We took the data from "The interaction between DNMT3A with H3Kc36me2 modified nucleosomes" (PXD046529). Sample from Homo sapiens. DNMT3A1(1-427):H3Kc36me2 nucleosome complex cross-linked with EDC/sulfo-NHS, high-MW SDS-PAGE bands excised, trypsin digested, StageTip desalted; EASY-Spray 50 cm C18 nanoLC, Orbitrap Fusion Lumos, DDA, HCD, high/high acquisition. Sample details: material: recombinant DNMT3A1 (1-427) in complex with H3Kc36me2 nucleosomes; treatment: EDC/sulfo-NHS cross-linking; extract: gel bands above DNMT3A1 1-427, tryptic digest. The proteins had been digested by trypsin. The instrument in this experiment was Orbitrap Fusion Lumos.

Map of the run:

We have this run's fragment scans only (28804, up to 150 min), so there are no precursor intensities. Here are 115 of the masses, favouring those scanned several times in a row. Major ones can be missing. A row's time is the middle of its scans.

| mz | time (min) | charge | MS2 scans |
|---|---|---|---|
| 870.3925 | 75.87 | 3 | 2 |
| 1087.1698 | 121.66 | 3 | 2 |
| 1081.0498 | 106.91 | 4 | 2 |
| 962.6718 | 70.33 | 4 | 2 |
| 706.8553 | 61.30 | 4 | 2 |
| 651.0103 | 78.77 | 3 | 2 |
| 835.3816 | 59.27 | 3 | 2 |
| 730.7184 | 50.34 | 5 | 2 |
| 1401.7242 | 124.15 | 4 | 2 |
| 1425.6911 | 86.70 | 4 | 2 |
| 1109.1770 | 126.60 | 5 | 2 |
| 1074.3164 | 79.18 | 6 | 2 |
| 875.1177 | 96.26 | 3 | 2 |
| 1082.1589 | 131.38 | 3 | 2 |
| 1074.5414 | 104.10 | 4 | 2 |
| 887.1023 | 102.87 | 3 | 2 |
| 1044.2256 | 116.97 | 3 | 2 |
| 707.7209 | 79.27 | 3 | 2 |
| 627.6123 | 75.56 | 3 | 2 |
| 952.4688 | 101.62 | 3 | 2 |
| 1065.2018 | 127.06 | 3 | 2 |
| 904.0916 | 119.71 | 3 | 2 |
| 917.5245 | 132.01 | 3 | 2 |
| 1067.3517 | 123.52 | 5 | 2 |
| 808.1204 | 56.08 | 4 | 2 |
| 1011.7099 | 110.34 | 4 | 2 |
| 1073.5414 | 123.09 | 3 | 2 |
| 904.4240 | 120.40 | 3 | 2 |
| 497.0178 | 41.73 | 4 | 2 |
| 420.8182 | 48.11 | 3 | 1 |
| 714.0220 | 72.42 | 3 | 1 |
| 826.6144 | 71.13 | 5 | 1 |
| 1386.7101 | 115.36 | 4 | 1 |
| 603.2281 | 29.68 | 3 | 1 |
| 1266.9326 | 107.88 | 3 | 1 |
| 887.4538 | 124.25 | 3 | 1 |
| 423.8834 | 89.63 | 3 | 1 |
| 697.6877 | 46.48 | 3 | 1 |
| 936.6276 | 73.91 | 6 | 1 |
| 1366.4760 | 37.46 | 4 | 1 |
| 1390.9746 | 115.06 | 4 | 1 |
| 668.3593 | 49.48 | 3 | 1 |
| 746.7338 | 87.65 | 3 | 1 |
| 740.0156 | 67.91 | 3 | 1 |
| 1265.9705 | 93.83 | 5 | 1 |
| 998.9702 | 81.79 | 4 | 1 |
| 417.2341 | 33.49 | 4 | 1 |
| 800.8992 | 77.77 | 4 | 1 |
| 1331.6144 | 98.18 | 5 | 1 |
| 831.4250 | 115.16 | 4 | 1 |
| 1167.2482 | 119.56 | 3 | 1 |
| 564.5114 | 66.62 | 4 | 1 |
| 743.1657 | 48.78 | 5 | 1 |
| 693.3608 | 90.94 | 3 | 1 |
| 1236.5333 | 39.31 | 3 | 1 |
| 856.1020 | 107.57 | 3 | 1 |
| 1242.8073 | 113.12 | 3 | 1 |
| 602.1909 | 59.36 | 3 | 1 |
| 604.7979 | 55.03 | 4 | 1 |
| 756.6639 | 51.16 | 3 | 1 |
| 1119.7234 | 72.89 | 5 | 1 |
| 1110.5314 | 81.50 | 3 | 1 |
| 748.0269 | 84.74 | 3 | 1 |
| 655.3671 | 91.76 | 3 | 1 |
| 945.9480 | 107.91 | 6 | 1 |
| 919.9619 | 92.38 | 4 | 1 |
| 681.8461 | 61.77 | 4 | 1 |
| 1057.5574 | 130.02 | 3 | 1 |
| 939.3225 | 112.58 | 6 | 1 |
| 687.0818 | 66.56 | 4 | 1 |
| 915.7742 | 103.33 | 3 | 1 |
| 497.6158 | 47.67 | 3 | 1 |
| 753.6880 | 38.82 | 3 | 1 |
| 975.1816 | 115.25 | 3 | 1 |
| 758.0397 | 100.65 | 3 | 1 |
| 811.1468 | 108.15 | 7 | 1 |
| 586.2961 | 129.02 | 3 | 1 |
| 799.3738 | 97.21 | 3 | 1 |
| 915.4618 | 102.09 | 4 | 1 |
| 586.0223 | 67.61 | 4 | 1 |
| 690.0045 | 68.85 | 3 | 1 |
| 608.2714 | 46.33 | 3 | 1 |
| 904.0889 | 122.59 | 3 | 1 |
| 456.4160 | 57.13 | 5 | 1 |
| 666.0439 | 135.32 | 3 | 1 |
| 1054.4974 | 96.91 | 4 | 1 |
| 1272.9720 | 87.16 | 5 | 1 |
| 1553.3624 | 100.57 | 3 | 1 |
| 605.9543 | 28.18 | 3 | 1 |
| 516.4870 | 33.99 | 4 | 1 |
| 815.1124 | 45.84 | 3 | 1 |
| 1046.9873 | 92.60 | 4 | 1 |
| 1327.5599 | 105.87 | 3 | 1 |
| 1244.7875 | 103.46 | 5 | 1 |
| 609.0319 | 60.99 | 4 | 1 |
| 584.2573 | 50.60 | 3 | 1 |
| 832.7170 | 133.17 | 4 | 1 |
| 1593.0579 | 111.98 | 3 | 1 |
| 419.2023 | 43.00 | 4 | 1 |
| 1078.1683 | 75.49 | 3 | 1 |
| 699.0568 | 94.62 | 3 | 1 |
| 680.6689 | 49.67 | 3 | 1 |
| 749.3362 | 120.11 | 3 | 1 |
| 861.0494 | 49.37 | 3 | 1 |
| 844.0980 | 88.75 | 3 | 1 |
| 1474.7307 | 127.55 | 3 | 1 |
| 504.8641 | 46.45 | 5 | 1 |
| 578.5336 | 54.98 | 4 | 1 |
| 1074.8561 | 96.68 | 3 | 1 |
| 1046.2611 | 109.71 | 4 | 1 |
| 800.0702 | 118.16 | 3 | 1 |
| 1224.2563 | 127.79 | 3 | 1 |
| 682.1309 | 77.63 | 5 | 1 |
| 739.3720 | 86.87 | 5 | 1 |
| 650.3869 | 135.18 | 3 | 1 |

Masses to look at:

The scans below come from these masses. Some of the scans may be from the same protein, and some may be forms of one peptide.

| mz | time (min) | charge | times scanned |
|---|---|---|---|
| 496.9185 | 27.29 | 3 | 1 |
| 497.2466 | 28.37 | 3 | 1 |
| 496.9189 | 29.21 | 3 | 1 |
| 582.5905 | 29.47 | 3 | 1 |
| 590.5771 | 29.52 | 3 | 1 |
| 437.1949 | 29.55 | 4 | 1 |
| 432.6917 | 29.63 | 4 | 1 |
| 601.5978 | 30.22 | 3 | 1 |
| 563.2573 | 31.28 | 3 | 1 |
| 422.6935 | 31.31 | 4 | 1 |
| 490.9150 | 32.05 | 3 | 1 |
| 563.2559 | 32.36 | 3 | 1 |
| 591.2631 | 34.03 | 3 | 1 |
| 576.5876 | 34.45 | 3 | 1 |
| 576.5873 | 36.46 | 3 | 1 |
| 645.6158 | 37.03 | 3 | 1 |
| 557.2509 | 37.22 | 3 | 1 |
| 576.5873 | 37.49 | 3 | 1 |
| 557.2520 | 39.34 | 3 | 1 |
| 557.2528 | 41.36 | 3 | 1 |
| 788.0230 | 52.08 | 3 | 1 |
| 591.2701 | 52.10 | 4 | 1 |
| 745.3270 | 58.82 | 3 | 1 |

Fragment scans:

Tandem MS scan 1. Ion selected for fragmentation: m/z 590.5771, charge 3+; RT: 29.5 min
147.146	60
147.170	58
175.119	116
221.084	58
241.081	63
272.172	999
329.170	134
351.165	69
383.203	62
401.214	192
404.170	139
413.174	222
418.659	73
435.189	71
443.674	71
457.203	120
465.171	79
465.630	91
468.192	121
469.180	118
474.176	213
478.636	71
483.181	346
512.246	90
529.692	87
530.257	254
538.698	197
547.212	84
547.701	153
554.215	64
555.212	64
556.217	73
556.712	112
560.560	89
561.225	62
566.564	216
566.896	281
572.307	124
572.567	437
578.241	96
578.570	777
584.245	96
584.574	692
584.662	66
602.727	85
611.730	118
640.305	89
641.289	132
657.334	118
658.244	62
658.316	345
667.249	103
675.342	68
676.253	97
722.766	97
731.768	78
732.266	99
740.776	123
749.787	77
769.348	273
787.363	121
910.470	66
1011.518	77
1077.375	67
Call: EEDRKDGEEQEEPR with an aluminium ion in place of three protons (+23.958 Da); the site is not settled - 90%
Ions assigned:
175.12: y1
241.08: b2-H2O
272.17: y2
383.20: y3-H2O
401.21: y3
483.18: b8-H2O++
512.25: y4-H2O
530.26: y4
547.70: b9-H2O++
556.71: b9++
584.57: precursor-H2O+++
611.73: b10-H2O++
640.31: b5-H2O
641.29: b5-NH3
658.32: b5
676.25: b11-H2O++
740.78: b12-H2O++
749.79: b12++
769.35: y6-H2O
787.36: y6

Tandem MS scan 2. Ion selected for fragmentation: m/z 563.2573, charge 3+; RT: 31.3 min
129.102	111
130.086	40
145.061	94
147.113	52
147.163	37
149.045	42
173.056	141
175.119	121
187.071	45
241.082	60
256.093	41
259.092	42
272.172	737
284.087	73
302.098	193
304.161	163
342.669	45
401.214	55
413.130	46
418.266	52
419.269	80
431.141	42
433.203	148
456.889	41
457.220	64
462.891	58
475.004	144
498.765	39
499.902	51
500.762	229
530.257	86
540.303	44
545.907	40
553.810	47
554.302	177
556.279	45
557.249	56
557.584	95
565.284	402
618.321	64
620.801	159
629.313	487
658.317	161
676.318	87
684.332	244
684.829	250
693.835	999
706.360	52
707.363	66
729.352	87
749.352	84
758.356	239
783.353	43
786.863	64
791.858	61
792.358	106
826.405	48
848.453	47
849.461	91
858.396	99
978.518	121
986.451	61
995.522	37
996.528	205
Call: DGEEQEEPRGKEER - 99%
Ions assigned:
145.06: a2
173.06: b2
175.12: y1
187.07: GE internal
241.08: EE-H2O internal
259.09: EE internal
284.09: b3-H2O
302.10: b3
304.16: y2
413.13: b4-H2O
431.14: b4
433.20: y3
462.89: y11+++
500.76: y8++
556.28: y9-H2O++
557.25: precursor-H2O+++
557.58: precursor-NH3+++
565.28: y9++
618.32: y5
620.80: y10-NH3++
629.31: y10++
684.83: y11-H2O++
693.84: y11++
749.35: y12-H2O++
758.36: y12++
786.86: y13++

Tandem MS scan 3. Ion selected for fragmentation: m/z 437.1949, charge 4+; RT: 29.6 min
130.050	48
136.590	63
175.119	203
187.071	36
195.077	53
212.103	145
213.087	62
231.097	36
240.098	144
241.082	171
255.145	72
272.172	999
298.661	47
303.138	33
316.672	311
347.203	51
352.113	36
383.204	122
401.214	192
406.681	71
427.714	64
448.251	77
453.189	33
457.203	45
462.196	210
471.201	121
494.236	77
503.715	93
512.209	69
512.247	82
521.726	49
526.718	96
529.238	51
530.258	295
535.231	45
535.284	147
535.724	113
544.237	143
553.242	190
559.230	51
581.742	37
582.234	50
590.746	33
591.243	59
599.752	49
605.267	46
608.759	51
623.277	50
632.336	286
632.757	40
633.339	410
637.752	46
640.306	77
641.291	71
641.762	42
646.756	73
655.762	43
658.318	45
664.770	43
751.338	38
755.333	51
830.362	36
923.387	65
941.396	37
Compared with scan 1, the neutral mass is about 23.96 Da lighter. The peaks in common include scan 1's b5, y1, y2, y3 and y4.
Call: EEDRKDGEEQEEPR - 90%
Ions assigned:
136.59: y2++
175.12: y1
187.07: GE internal
231.10: a2
241.08: b2-H2O
255.15: y2-NH3
272.17: y2
383.20: y3-H2O
401.21: y3
406.68: b7-H2O++
471.20: b8-H2O++
512.21: b4-H2O
512.25: y4-H2O
530.26: y4
535.72: b9-H2O++
599.75: b10-H2O++
608.76: b10++
640.31: b5-H2O
641.29: b5-NH3
658.32: b5
664.77: b11-NH3++
755.33: b6-H2O
830.36: b7
941.40: b8-H2O

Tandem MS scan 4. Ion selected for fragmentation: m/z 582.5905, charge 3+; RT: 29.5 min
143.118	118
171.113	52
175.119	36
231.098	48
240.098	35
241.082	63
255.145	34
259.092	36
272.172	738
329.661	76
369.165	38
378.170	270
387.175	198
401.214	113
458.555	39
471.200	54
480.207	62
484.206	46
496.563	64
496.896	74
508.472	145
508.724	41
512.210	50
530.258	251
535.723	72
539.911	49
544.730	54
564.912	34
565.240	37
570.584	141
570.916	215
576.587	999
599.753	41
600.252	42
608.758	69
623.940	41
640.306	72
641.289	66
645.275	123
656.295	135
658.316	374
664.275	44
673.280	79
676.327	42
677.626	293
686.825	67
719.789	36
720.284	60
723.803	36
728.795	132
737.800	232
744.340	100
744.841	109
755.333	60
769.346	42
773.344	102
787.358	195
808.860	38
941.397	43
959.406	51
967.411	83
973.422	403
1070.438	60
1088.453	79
The same neutral mass as scan 3, in a different charge state and at about the same time. Recurring here: scan 3's b5, b10++, y1, y2, y3 and y4.
Call: EEDRKDGEEQEEPR - 99%
Ions assigned:
175.12: y1
231.10: a2
241.08: b2-H2O
255.15: y2-NH3
259.09: b2
272.17: y2
329.66: b5++
378.17: b6-H2O++
387.18: b6++
401.21: y3
471.20: b8-H2O++
480.21: b8++
484.21: QEEP internal
496.56: y12+++
496.90: y12+++ iso1
512.21: b4-H2O
530.26: y4
535.72: b9-H2O++
544.73: b9++
576.59: precursor-H2O+++
599.75: b10-H2O++
600.25: b10-H2O++ iso1
608.76: b10++
640.31: b5-H2O
641.29: b5-NH3
658.32: b5
664.28: b11-H2O++
673.28: b11++
686.83: y11++
728.80: b12-H2O++
737.80: b12++
744.34: y12++
744.84: y12++ iso1
755.33: b6-H2O
769.35: y6-H2O
773.34: b6
787.36: y6
808.86: y13++
941.40: b8-H2O
959.41: b8
973.42: y8
1070.44: b9-H2O
1088.45: b9

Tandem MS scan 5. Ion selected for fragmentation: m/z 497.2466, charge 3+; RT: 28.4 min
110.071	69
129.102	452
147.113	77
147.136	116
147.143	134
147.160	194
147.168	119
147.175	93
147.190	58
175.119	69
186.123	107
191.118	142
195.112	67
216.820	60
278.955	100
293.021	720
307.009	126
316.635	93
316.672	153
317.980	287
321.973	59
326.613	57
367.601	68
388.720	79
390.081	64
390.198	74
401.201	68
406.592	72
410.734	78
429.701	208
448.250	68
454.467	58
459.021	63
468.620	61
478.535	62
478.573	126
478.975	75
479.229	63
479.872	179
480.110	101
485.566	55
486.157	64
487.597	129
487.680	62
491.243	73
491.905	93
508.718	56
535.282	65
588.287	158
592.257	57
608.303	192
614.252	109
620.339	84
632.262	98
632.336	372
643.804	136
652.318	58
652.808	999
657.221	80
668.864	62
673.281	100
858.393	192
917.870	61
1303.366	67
Call: GKEERQ[Deamidated]EPSTTAR - 95%
Ions assigned:
175.12: y1
186.12: b2
316.67: y6++
429.70: b7++
448.25: y4
491.24: precursor-H2O+++
535.28: y5
588.29: y10++
632.34: y6
643.80: y11-H2O++
652.81: y11++
858.39: b7

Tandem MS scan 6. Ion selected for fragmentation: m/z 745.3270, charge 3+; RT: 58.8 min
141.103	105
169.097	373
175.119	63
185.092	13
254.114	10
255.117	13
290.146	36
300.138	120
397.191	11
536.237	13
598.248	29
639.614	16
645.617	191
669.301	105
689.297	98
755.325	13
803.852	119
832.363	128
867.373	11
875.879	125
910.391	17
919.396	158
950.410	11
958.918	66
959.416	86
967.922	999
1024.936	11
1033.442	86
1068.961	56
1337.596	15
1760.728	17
Call: PAMPSSGPGDTSSSAAEREEDR - 99%
Ions assigned:
141.10: a2
169.10: b2
175.12: y1
185.09: PS internal
290.15: y2
300.14: b3
397.19: b4
645.62: y19+++
669.30: y12++
689.30: y20+++
755.33: y14++
803.85: y15++
832.36: y16++
867.37: y17-NH3++
875.88: y17++
910.39: y18-H2O++
919.40: y18++
958.92: y19-H2O++
959.42: y19-NH3++
967.92: y19++
1024.94: y20-NH3++
1033.44: y20++
1068.96: y21++
1337.60: y12

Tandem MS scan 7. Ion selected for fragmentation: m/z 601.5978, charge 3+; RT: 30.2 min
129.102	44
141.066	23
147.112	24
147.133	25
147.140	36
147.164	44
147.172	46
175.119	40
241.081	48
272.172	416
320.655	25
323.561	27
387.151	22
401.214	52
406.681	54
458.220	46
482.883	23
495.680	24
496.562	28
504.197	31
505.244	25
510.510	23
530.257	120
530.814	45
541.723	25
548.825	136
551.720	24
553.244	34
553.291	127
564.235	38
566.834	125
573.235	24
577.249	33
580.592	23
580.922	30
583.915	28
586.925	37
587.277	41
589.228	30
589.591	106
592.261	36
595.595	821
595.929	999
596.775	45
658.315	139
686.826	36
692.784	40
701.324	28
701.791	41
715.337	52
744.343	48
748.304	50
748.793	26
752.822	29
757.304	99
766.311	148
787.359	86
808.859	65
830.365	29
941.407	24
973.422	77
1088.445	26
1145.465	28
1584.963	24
Call: [Carbamidomethyl]-EEDRKDGEEQEEPR - 50% or E[Carbamidomethyl]EDRKDGEEQEEPR - 35%
Ions assigned for the leading candidate:
175.12: y1
272.17: y2
320.66: y5-H2O++
387.15: EEQ internal
401.21: y3
406.68: b6-H2O++
458.22: y11+++
496.56: y12+++
530.26: y4
564.24: b9-H2O++
573.24: b9++
595.60: precursor-H2O+++
595.93: precursor-H2O+++ iso1
658.32: y5
686.83: y11++
692.78: b11-H2O++
701.79: b11++
715.34: b5
744.34: y12++
757.30: b12-H2O++
766.31: b12++
787.36: y6
808.86: y13++
830.37: b6
973.42: y8
1088.45: y9
1145.47: b9

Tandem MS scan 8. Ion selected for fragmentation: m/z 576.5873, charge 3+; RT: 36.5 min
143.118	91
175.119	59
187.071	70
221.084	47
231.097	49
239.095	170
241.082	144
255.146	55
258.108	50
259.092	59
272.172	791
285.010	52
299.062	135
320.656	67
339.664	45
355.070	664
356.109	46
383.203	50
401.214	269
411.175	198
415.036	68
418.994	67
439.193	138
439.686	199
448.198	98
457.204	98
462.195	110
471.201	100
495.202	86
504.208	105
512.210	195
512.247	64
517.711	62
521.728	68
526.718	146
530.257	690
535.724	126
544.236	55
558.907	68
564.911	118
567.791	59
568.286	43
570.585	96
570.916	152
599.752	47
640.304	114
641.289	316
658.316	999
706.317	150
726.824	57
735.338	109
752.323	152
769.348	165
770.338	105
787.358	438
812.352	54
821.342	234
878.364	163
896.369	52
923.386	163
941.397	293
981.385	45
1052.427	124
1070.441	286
Call: EED[Dehydrated]RKDGEEQEEPR - 35%
Ions assigned:
175.12: y1
187.07: GE internal
231.10: a2
241.08: b2-H2O
255.15: y2-NH3
258.11: EQ internal
259.09: b2
272.17: y2
320.66: b5++
356.11: b3
383.20: y3-H2O
401.21: y3
462.20: b8-H2O++
471.20: b8++
512.21: b4
512.25: y4-H2O
526.72: b9-H2O++
530.26: y4
535.72: b9++
570.59: precursor-H2O+++
570.92: precursor-NH3+++
599.75: b10++
640.30: b5
641.29: y5-NH3
658.32: y5
726.82: y12-NH3++
735.34: y12++
769.35: y6-H2O
770.34: y6-NH3
787.36: y6
812.35: b7
923.39: b8-H2O
941.40: b8
1052.43: b9-H2O
1070.44: b9

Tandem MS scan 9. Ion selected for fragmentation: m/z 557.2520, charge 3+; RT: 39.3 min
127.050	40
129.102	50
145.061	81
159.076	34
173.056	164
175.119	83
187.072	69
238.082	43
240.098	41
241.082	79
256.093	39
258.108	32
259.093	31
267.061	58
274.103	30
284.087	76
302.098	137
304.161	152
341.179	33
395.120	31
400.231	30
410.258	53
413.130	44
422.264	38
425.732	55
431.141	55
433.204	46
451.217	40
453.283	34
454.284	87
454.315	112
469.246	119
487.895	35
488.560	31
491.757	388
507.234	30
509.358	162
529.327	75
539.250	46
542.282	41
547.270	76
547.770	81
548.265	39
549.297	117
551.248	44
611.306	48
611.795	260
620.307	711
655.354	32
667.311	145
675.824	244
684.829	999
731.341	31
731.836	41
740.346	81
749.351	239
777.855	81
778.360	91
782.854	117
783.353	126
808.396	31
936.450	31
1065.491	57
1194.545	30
Relative to scan 2, this peptide measures about 18.02 Da lighter. The peaks in common include scan 2's b2, b3, b4, y1, y2 and y3. Moved by the same mass, divided by the ion's charge: scan 2's y8++ to 491.76, y10++ to 620.31, y11++ to 684.83, y12++ to 749.35, y13++ to 777.86.
Call: DGEEQEE[Dehydrated]PRGKEER - 75%
Ions assigned:
145.06: a2
159.08: GE-CO internal
173.06: b2
175.12: y1
187.07: GE internal
240.10: EQ-H2O internal
241.08: EE[Dehydrated] internal
258.11: EQ internal
259.09: EE internal
274.10: a3
284.09: b3-H2O
302.10: b3
304.16: y2
413.13: b4-H2O
431.14: b4
433.20: y3
491.76: y8++
547.27: y9-H2O++
547.77: y9-NH3++
551.25: precursor-H2O+++
611.31: y10-H2O++
611.80: y10-NH3++
620.31: y10++
675.82: y11-H2O++
684.83: y11++
740.35: y12-H2O++
749.35: y12++
777.86: y13++
778.36: y13++ iso1

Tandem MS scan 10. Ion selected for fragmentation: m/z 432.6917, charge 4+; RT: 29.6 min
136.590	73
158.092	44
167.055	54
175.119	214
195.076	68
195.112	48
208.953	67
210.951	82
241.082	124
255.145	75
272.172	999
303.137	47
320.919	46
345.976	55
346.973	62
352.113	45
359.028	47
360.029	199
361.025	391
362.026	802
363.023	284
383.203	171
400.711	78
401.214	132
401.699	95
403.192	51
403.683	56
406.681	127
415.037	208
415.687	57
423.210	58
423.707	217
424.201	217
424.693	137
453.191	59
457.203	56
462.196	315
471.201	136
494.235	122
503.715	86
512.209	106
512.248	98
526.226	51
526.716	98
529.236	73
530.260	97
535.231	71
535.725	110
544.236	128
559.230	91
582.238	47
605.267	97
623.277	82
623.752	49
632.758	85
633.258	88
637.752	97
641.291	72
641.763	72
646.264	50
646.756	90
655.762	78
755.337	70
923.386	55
Call: EED[Dehydrated]RKDGEEQEEPR - 30% or EE[Dehydrated]DRKDGEEQEEPR - 20% or E[Dehydrated]EDRKDGEEQEEPR - 20% or EEDRKD[Dehydrated]GEEQEEPR - 10%
Ions assigned for the leading candidate:
136.59: y2++
158.09: y1-NH3
175.12: y1
241.08: b2-H2O
255.15: y2-NH3
272.17: y2
383.20: y3-H2O
401.21: y3
406.68: b7++
462.20: b8-H2O++
471.20: b8++
512.21: b4
512.25: y4-H2O
526.72: b9-H2O++
530.26: y4
535.73: b9++
623.28: b5-NH3
641.29: y5-NH3
655.76: b11-NH3++
755.34: b6
923.39: b8-H2O

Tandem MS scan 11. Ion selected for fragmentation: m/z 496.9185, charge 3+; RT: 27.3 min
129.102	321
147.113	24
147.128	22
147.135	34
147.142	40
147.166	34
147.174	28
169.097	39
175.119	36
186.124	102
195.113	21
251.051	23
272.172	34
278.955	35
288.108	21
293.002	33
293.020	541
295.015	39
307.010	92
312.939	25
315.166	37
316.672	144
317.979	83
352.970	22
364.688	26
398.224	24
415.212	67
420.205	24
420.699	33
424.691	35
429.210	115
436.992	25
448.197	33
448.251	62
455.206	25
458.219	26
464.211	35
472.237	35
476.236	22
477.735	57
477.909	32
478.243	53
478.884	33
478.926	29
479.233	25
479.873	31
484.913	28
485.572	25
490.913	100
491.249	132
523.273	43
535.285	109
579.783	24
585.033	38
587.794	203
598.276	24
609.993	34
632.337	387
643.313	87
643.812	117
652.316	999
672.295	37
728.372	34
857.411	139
Compared with scan 5, this peptide measures about 0.98 Da lighter. The peaks in common include scan 5's b2, y1, y4, y5, y6 and y6++. Moved by the same mass, divided by the ion's charge: that scan's b7 to 857.41, b7++ to 429.21, y10++ to 587.79, y11++ to 652.32.
Call: GKEERQEPSTTAR - 99%
Ions assigned:
169.10: b2-NH3
175.12: y1
186.12: b2
315.17: b3
316.67: y6++
364.69: b6++
420.21: b7-H2O++
420.70: b7-NH3++
429.21: b7++
448.25: y4
477.74: b8++
477.91: y12+++
478.24: y12+++ iso1
490.91: precursor-H2O+++
491.25: precursor-H2O+++ iso1
523.27: y9++
535.29: y5
587.79: y10++
632.34: y6
643.31: y11-H2O++
643.81: y11-H2O++ iso1
652.32: y11++
728.37: b6
857.41: b7

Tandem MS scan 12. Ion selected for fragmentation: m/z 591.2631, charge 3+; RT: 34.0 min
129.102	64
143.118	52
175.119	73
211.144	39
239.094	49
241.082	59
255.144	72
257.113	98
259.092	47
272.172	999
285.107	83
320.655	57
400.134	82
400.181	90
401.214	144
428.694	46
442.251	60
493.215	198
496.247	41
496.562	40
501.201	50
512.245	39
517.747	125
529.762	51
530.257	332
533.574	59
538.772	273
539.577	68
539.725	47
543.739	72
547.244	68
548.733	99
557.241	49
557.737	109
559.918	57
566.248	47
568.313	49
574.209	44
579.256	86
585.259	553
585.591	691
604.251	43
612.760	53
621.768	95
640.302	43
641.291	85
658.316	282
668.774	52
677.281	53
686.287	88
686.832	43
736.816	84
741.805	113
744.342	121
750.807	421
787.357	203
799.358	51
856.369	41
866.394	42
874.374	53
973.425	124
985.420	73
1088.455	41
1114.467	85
Relative to scan 3, this peptide measures about 26.02 Da heavier. Recurring here: scan 3's y1, y2, y3 and y4. Moved by the same mass, divided by the ion's charge: that scan's b10++ to 621.77.
Call: [Delta:H(2)C(2)]-EEDRKDGEEQEEPR - 90%
Ions assigned:
175.12: y1
241.08: EE-H2O internal
255.14: y2-NH3
257.11: a2
259.09: EE internal
272.17: y2
285.11: b2
320.66: y5-H2O++
400.13: b3
400.18: b6++
401.21: y3
428.69: b7++
493.22: b8++
496.56: y12+++
512.25: y4-H2O
530.26: y4
539.58: y13+++
548.73: b9-H2O++
557.74: b9++
585.26: precursor-H2O+++
585.59: precursor-NH3+++
612.76: b10-H2O++
621.77: b10++
640.30: y5-H2O
641.29: y5-NH3
658.32: y5
677.28: b11-H2O++
686.29: b11++
686.83: y11++
741.81: b12-H2O++
744.34: y12++
750.81: b12++
787.36: y6
799.36: b6
973.43: y8
985.42: b8
1088.46: y9
1114.47: b9

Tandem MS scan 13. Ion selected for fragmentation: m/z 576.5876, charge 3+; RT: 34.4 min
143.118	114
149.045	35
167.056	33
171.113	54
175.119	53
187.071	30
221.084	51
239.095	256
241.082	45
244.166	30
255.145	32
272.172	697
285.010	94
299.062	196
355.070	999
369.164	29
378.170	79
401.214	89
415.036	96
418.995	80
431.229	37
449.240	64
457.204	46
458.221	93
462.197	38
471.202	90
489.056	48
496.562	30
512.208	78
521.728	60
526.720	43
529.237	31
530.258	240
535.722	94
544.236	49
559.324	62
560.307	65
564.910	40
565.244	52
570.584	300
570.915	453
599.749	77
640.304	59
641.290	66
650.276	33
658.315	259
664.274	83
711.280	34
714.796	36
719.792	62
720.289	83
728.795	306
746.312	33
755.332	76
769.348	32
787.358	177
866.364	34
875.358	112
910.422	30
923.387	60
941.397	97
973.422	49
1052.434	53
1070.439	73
Relative to scan 4, this peptide measures about 18.01 Da lighter. Recurring here: that scan's y1, y2, y3, y4, y6, y8 and y12+++. Moved by the same mass, divided by the ion's charge: scan 4's b2 to 241.08, b5 to 640.30, b6 to 755.33, b6++ to 378.17, b8 to 941.40.
Call: [Glu->pyro-Glu]-EEDRKDGEEQEEPR - 75%
Ions assigned:
175.12: y1
187.07: GE internal
241.08: b2
255.15: y2-NH3
272.17: y2
369.16: b6-H2O++
378.17: b6++
401.21: y3
458.22: y11+++
462.20: b8-H2O++
471.20: b8++
496.56: y12+++
512.21: b4
526.72: b9-H2O++
530.26: y4
535.72: b9++
570.58: precursor-H2O+++
570.92: precursor-NH3+++
599.75: b10++
640.30: b5
641.29: y5-NH3
658.32: y5
664.27: b11++
719.79: b12-H2O++
720.29: b12-H2O++ iso1
728.80: b12++
755.33: b6
769.35: y6-H2O
787.36: y6
923.39: b8-H2O
941.40: b8
973.42: y8
1052.43: b9-H2O
1070.44: b9

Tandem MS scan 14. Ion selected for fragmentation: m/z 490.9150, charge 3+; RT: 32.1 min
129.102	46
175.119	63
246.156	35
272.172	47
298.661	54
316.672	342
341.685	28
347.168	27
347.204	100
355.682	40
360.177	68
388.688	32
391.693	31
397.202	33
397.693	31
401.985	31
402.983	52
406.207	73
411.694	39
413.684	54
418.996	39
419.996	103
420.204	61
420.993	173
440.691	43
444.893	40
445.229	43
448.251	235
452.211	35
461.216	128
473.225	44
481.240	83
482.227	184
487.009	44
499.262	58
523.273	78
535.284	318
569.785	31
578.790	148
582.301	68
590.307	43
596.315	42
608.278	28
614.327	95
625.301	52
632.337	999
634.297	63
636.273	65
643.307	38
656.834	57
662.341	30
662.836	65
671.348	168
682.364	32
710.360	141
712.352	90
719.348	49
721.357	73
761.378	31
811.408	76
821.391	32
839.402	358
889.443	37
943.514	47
Against scan 11, the neutral mass is about 18.01 Da lighter. Shared peaks include scan 11's y1, y4, y5, y6, y6++ and y9++. Moved by the same mass, divided by the ion's charge: that scan's b6 to 710.36, b6++ to 355.68, b7 to 839.40, b7++ to 420.20, y10++ to 578.79.
Call: GKEE[Dehydrated]RQEPSTTAR - 85%
Ions assigned:
175.12: y1
246.16: y2
316.67: y6++
347.17: b6-NH3++
347.20: y3
355.68: b6++
411.69: b7-NH3++
420.20: b7++
448.25: y4
523.27: y9++
535.28: y5
569.79: y10-H2O++
578.79: y10++
582.30: b5
614.33: y6-H2O
632.34: y6
643.31: y11++
682.36: a6
710.36: b6
761.38: y7
811.41: a7
821.39: b7-H2O
839.40: b7
889.44: y8

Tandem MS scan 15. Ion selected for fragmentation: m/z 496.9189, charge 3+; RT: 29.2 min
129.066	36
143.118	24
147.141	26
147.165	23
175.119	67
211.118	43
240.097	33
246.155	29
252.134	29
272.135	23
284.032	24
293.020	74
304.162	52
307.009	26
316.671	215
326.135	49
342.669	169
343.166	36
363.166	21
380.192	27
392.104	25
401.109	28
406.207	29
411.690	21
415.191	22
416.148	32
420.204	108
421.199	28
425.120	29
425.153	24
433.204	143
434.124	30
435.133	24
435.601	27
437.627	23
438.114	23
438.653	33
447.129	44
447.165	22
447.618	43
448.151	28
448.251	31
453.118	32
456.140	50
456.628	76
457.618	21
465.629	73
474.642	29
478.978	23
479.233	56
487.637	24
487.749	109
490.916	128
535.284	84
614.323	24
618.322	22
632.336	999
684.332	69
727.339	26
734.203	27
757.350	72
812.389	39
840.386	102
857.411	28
The same precursor as scan 11, but 2 min later. The peaks in common include that scan's b7, y1, y4, y5, y6 and y6++.
Call: GKEERQEPSTTAR - 90%
Ions assigned:
175.12: y1
246.16: y2
316.67: y6++
415.19: EER internal
420.20: b7-H2O++
448.25: y4
490.92: precursor-H2O+++
535.28: y5
614.32: y6-H2O
632.34: y6
840.39: b7-NH3
857.41: b7

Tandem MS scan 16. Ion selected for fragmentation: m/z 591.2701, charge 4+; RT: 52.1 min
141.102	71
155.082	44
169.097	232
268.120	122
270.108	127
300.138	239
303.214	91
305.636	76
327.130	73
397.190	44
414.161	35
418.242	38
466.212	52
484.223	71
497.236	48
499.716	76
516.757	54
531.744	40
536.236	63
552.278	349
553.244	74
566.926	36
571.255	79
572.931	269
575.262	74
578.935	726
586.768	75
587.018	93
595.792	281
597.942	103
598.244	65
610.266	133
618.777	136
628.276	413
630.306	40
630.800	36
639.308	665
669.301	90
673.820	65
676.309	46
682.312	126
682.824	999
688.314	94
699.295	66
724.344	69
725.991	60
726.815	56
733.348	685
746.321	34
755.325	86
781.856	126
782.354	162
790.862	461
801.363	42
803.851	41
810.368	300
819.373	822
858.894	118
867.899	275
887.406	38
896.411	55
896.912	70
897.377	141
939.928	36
Compared with scan 6, this peptide measures about 128.09 Da heavier. The peaks in common include that scan's b2, b3 and b4. Shifted by that mass, divided by the ion's charge: scan 6's y1 to 303.21 (y2 here), y2 to 418.24 (y3 here), y12++ to 733.35 (y13++ here), y14++ to 819.37 (y15++ here), y15++ to 867.90 (y16++ here).
Call: PAMPSSGPGDTSSSAAEREEDRK - 99%
Ions assigned:
141.10: a2
155.08: GP internal
169.10: b2
270.11: PGD internal
300.14: b3
303.21: y2
327.13: GPGD internal
397.19: b4
418.24: y3
466.21: b5-H2O
484.22: b5
516.76: y8++
552.28: y9++
553.24: b6-H2O
571.26: b6
578.94: y16+++
586.77: precursor-H2O++++
587.02: precursor-NH3++++
595.79: y10++
597.94: y17+++
610.27: b7-H2O
628.28: b7
630.31: y11-H2O++
630.80: y11-NH3++
639.31: y11++
673.82: y12-H2O++
682.82: y12++
688.31: y20+++
724.34: y13-H2O++
733.35: y13++
781.86: y14-H2O++
782.35: b9
790.86: y14++
810.37: y15-H2O++
819.37: y15++
858.89: y16-H2O++
867.90: y16++
887.41: y17-H2O++
896.41: y17++
896.91: y17++ iso1
897.38: b10
939.93: y18++

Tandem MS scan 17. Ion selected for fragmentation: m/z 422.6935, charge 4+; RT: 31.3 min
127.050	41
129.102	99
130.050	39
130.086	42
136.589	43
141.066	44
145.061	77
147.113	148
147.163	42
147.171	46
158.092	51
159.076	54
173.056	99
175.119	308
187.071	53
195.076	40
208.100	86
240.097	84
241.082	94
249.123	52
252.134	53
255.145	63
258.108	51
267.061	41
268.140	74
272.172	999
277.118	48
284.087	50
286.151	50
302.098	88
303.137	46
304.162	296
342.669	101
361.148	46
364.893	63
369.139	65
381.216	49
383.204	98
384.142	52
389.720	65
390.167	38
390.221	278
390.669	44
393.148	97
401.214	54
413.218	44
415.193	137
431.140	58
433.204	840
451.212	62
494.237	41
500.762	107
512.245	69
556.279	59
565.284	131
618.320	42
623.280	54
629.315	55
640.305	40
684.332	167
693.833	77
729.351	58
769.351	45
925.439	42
The same neutral mass as scan 2, at another charge and at about the same time. The peaks in common include scan 2's y1, y2, y3, y5, y8++, y9++, y10++ and y11++.
Call: DGEEQEEPRGKEER - 99%
Ions assigned:
145.06: a2
158.09: y1-NH3
173.06: b2
175.12: y1
208.10: y3-H2O++
284.09: b3-H2O
286.15: y2-H2O
302.10: b3
304.16: y2
383.20: EPR internal
415.19: y3-H2O
431.14: b4
433.20: y3
500.76: y8++
512.25: EEPR internal
556.28: y9-H2O++
565.28: y9++
618.32: y5
629.32: y10++
693.83: y11++

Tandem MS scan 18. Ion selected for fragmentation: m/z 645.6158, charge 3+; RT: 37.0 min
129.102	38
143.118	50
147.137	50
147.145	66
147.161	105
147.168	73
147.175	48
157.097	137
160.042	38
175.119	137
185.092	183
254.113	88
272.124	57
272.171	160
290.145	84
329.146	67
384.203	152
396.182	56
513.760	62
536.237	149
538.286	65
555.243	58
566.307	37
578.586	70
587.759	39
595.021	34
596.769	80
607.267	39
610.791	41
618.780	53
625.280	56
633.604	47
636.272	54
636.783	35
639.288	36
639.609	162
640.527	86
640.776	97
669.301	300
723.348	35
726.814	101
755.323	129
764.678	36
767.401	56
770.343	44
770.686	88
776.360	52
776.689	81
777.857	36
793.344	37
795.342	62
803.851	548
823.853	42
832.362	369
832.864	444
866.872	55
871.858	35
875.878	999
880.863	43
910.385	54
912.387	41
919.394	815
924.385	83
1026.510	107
Relative to scan 6, this peptide measures about 299.13 Da lighter. The peaks in common include that scan's y1, y2, y12++, y14++, y15++, y16++, y17++ and y18++.
Call: PSSGPGDTSSSAAEREEDR - 99%
Ions assigned:
157.10: a2
175.12: y1
185.09: b2
254.11: b3-H2O
272.12: b3
290.15: y2
329.15: b4
555.24: y16+++
618.78: y11++
639.61: precursor-H2O+++
669.30: y12++
726.81: y13++
755.32: y14++
795.34: y15-NH3++
803.85: y15++
823.85: y16-NH3++
832.36: y16++
832.86: y16++ iso1
866.87: y17-H2O++
871.86: b18-H2O++
875.88: y17++
880.86: b18++
910.39: y18-H2O++
919.39: y18++

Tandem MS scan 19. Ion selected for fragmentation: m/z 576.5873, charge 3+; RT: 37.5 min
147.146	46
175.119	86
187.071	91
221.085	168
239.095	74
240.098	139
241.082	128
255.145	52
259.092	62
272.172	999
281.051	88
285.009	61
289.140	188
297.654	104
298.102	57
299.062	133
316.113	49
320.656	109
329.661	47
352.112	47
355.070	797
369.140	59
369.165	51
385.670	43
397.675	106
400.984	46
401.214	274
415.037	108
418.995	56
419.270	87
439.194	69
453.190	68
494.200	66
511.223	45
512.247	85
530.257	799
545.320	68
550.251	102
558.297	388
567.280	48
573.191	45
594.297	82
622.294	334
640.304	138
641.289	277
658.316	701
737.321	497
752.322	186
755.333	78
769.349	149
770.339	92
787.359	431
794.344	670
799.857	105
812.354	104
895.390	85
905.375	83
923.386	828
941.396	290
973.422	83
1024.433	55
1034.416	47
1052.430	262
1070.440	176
Against scan 4, the neutral mass is about 18.01 Da lighter. Shared peaks include that scan's b2, y1, y2, y3, y4, y6 and y8. Shifted by that mass, divided by the ion's charge: scan 4's b5 to 640.30, b5++ to 320.66, b6 to 755.33, b8 to 941.40, b9 to 1070.44.
Call: EED[Dehydrated]RKDGEEQEEPR - 60% or EE[Dehydrated]DRKDGEEQEEPR - 10%
Ions assigned for the leading candidate:
175.12: y1
187.07: GE internal
241.08: b2-H2O
255.15: y2-NH3
259.09: b2
272.17: y2
298.10: GEE-H2O internal
316.11: GEE internal
320.66: b5++
329.66: y5++
369.17: b6-H2O++
385.67: y6-NH3++
397.68: b7-H2O++
401.21: y3
494.20: b4-H2O
512.25: y4-H2O
530.26: y4
622.29: b5-H2O
640.30: b5
641.29: y5-NH3
658.32: y5
737.32: b6-H2O
755.33: b6
769.35: y6-H2O
787.36: y6
794.34: b7-H2O
799.86: y13++
812.35: b7
923.39: b8-H2O
941.40: b8
973.42: y8
1052.43: b9-H2O
1070.44: b9

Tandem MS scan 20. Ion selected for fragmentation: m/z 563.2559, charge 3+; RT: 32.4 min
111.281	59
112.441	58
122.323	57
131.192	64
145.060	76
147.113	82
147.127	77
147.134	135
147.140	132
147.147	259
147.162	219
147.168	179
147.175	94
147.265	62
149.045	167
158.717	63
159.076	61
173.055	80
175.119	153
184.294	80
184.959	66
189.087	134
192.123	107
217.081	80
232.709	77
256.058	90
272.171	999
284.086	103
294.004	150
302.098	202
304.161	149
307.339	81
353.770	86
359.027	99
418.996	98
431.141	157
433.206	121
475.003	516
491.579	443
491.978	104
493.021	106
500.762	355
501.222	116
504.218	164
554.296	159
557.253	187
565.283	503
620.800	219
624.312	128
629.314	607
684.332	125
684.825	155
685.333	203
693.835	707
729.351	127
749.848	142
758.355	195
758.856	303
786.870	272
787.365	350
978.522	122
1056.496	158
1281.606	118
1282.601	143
The same neutral mass as scan 17, in a different charge state. Recurring here: that scan's b4, y1, y2, y3, y8++, y9++, y10++ and y11++.
Call: DGEEQEEPRGKEER - 99%
Ions assigned:
145.06: a2
173.06: b2
175.12: y1
284.09: b3-H2O
302.10: b3
304.16: y2
431.14: b4
433.21: y3
500.76: y8++
557.25: precursor-H2O+++
565.28: y9++
620.80: y10-NH3++
629.31: y10++
684.83: y11-H2O++
685.33: y11-H2O++ iso1
693.84: y11++
749.85: y12-NH3++
758.36: y12++
758.86: y12++ iso1
786.87: y13++
787.37: y13++ iso1

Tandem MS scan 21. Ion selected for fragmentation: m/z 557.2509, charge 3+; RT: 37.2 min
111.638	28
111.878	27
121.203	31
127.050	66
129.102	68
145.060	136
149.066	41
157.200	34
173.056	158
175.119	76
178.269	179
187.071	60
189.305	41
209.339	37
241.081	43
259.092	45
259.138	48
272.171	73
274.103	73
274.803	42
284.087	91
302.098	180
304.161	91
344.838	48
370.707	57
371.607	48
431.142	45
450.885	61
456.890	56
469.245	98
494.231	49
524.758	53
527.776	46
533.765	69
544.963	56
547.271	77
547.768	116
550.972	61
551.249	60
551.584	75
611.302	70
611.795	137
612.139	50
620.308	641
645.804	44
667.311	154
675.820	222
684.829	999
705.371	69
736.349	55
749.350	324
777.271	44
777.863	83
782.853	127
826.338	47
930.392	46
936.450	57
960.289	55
Call: DGEEQEEPRGKE[Dehydrated]ER - 10% or DGEEQE[Dehydrated]EPRGKEER - 10% or DGEEQEE[Dehydrated]PRGKEER - 10%
Ions assigned for the leading candidate:
145.06: a2
173.06: b2
175.12: y1
187.07: GE internal
241.08: E[Dehydrated]E internal
259.09: EE internal
274.10: a3
284.09: b3-H2O
302.10: b3
304.16: y2
431.14: b4
456.89: y11+++
547.27: y9-H2O++
547.77: y9-NH3++
551.25: precursor-H2O+++
551.58: precursor-H2O+++ iso1
611.30: y10-H2O++
611.80: y10-NH3++
620.31: y10++
675.82: y11-H2O++
684.83: y11++
749.35: y12++
777.86: y13++

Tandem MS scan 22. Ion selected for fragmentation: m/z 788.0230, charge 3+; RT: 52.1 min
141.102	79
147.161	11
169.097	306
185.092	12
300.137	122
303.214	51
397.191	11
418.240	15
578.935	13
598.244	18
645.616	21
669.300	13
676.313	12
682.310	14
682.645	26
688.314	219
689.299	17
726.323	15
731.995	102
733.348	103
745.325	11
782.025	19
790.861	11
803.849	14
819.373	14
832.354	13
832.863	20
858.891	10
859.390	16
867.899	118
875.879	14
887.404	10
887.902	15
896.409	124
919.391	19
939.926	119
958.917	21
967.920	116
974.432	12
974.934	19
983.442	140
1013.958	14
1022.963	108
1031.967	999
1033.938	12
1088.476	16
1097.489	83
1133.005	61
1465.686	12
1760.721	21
The same neutral mass as scan 16, in a different charge state and at about the same time. The peaks in common include scan 16's y3, y13++, y14++, y15++, y16++, y17++, y18++ and y20+++.
Call: PAMPSSGPGDTSSSAAEREEDRK - 99%
Ions assigned:
141.10: a2
169.10: b2
185.09: PS internal
300.14: b3
303.21: y2
397.19: b4
418.24: y3
688.31: y20+++
732.00: y21+++
733.35: y13++
782.03: precursor-H2O+++
790.86: y14++
819.37: y15++
858.89: y16-H2O++
859.39: y16-NH3++
867.90: y16++
887.40: y17-H2O++
887.90: y17-NH3++
896.41: y17++
939.93: y18++
974.43: y19-H2O++
974.93: y19-NH3++
983.44: y19++
1022.96: y20-H2O++
1031.97: y20++
1088.48: y21-H2O++
1097.49: y21++
1133.01: y22++
1465.69: y13

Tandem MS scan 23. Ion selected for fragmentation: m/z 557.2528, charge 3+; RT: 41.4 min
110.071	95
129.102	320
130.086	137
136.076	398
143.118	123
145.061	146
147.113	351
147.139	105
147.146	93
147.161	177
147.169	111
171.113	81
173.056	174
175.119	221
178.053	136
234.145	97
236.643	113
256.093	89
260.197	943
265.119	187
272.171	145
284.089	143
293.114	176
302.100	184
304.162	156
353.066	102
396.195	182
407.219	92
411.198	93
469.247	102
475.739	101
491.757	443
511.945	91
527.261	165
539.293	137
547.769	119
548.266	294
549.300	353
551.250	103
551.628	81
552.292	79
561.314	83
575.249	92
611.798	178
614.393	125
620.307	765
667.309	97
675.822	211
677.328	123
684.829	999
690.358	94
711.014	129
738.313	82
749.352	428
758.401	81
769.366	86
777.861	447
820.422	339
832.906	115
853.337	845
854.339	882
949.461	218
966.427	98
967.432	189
Call: DGEEQEEPRGKE[Dehydrated]ER - 40% or DGEEQEE[Dehydrated]PRGKEER - 40%
Ions assigned for the leading candidate:
145.06: a2
173.06: b2
175.12: y1
284.09: b3-H2O
302.10: b3
304.16: y2
491.76: y8++
547.77: y9-NH3++
551.25: precursor-H2O+++
611.80: y10-NH3++
620.31: y10++
675.82: y11-H2O++
684.83: y11++
749.35: y12++
777.86: y13++

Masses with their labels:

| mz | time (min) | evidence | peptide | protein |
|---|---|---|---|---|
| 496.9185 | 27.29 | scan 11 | GKEERQEPSTTAR | DNMT3A |
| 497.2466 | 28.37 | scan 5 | GKEERQ[Deamidated]EPSTTAR | DNMT3A |
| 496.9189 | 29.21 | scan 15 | GKEERQEPSTTAR | DNMT3A |
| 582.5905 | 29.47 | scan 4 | EEDRKDGEEQEEPR | DNMT3A |
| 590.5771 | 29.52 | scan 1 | EEDRKDGEEQEEPR plus an aluminium ion in place of three protons (+23.958 Da), site not determined | DNMT3A |
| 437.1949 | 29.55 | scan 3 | EEDRKDGEEQEEPR | DNMT3A |
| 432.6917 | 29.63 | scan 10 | EED[Dehydrated]RKDGEEQEEPR (site uncertain) | DNMT3A |
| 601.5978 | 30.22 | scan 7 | [Carbamidomethyl]-EEDRKDGEEQEEPR (site uncertain) | DNMT3A |
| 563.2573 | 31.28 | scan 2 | DGEEQEEPRGKEER | DNMT3A |
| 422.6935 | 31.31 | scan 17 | DGEEQEEPRGKEER | DNMT3A |
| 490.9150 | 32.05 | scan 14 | GKEE[Dehydrated]RQEPSTTAR | DNMT3A |
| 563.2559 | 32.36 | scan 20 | DGEEQEEPRGKEER | DNMT3A |
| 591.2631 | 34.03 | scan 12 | [Delta:H(2)C(2)]-EEDRKDGEEQEEPR | DNMT3A |
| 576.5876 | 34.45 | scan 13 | [Glu->pyro-Glu]-EEDRKDGEEQEEPR (uncertain) | DNMT3A, if the peptide is right |
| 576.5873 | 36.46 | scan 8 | EED[Dehydrated]RKDGEEQEEPR (only a guess) | DNMT3A, if the peptide is right |
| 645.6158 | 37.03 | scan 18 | PSSGPGDTSSSAAEREEDR | DNMT3A |
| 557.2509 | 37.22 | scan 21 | DGEEQEEPRGKE[Dehydrated]ER (only a guess) | DNMT3A, if the peptide is right |
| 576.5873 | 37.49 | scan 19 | EED[Dehydrated]RKDGEEQEEPR (uncertain) | DNMT3A, if the peptide is right |
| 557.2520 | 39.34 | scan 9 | DGEEQEE[Dehydrated]PRGKEER (uncertain) | DNMT3A, if the peptide is right |
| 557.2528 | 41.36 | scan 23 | DGEEQEEPRGKE[Dehydrated]ER (only a guess) | DNMT3A, if the peptide is right |
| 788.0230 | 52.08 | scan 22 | PAMPSSGPGDTSSSAAEREEDRK | DNMT3A |
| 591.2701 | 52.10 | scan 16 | PAMPSSGPGDTSSSAAEREEDRK | DNMT3A |
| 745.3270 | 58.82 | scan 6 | PAMPSSGPGDTSSSAAEREEDR | DNMT3A |

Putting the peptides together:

- Scans 1, 2, 3, 4, 5, 6, 7, 10, 11, 12, 14, 15, 16, 17, 18, 20 and 22: 6 peptides of DNA (cytosine-5)-methyltransferase 3A (DNMT3A, Q9Y6K1). These scans cover residues 2-46 of its 912 residues. Scans 8, 9, 13, 19, 21 and 23 may belong here too.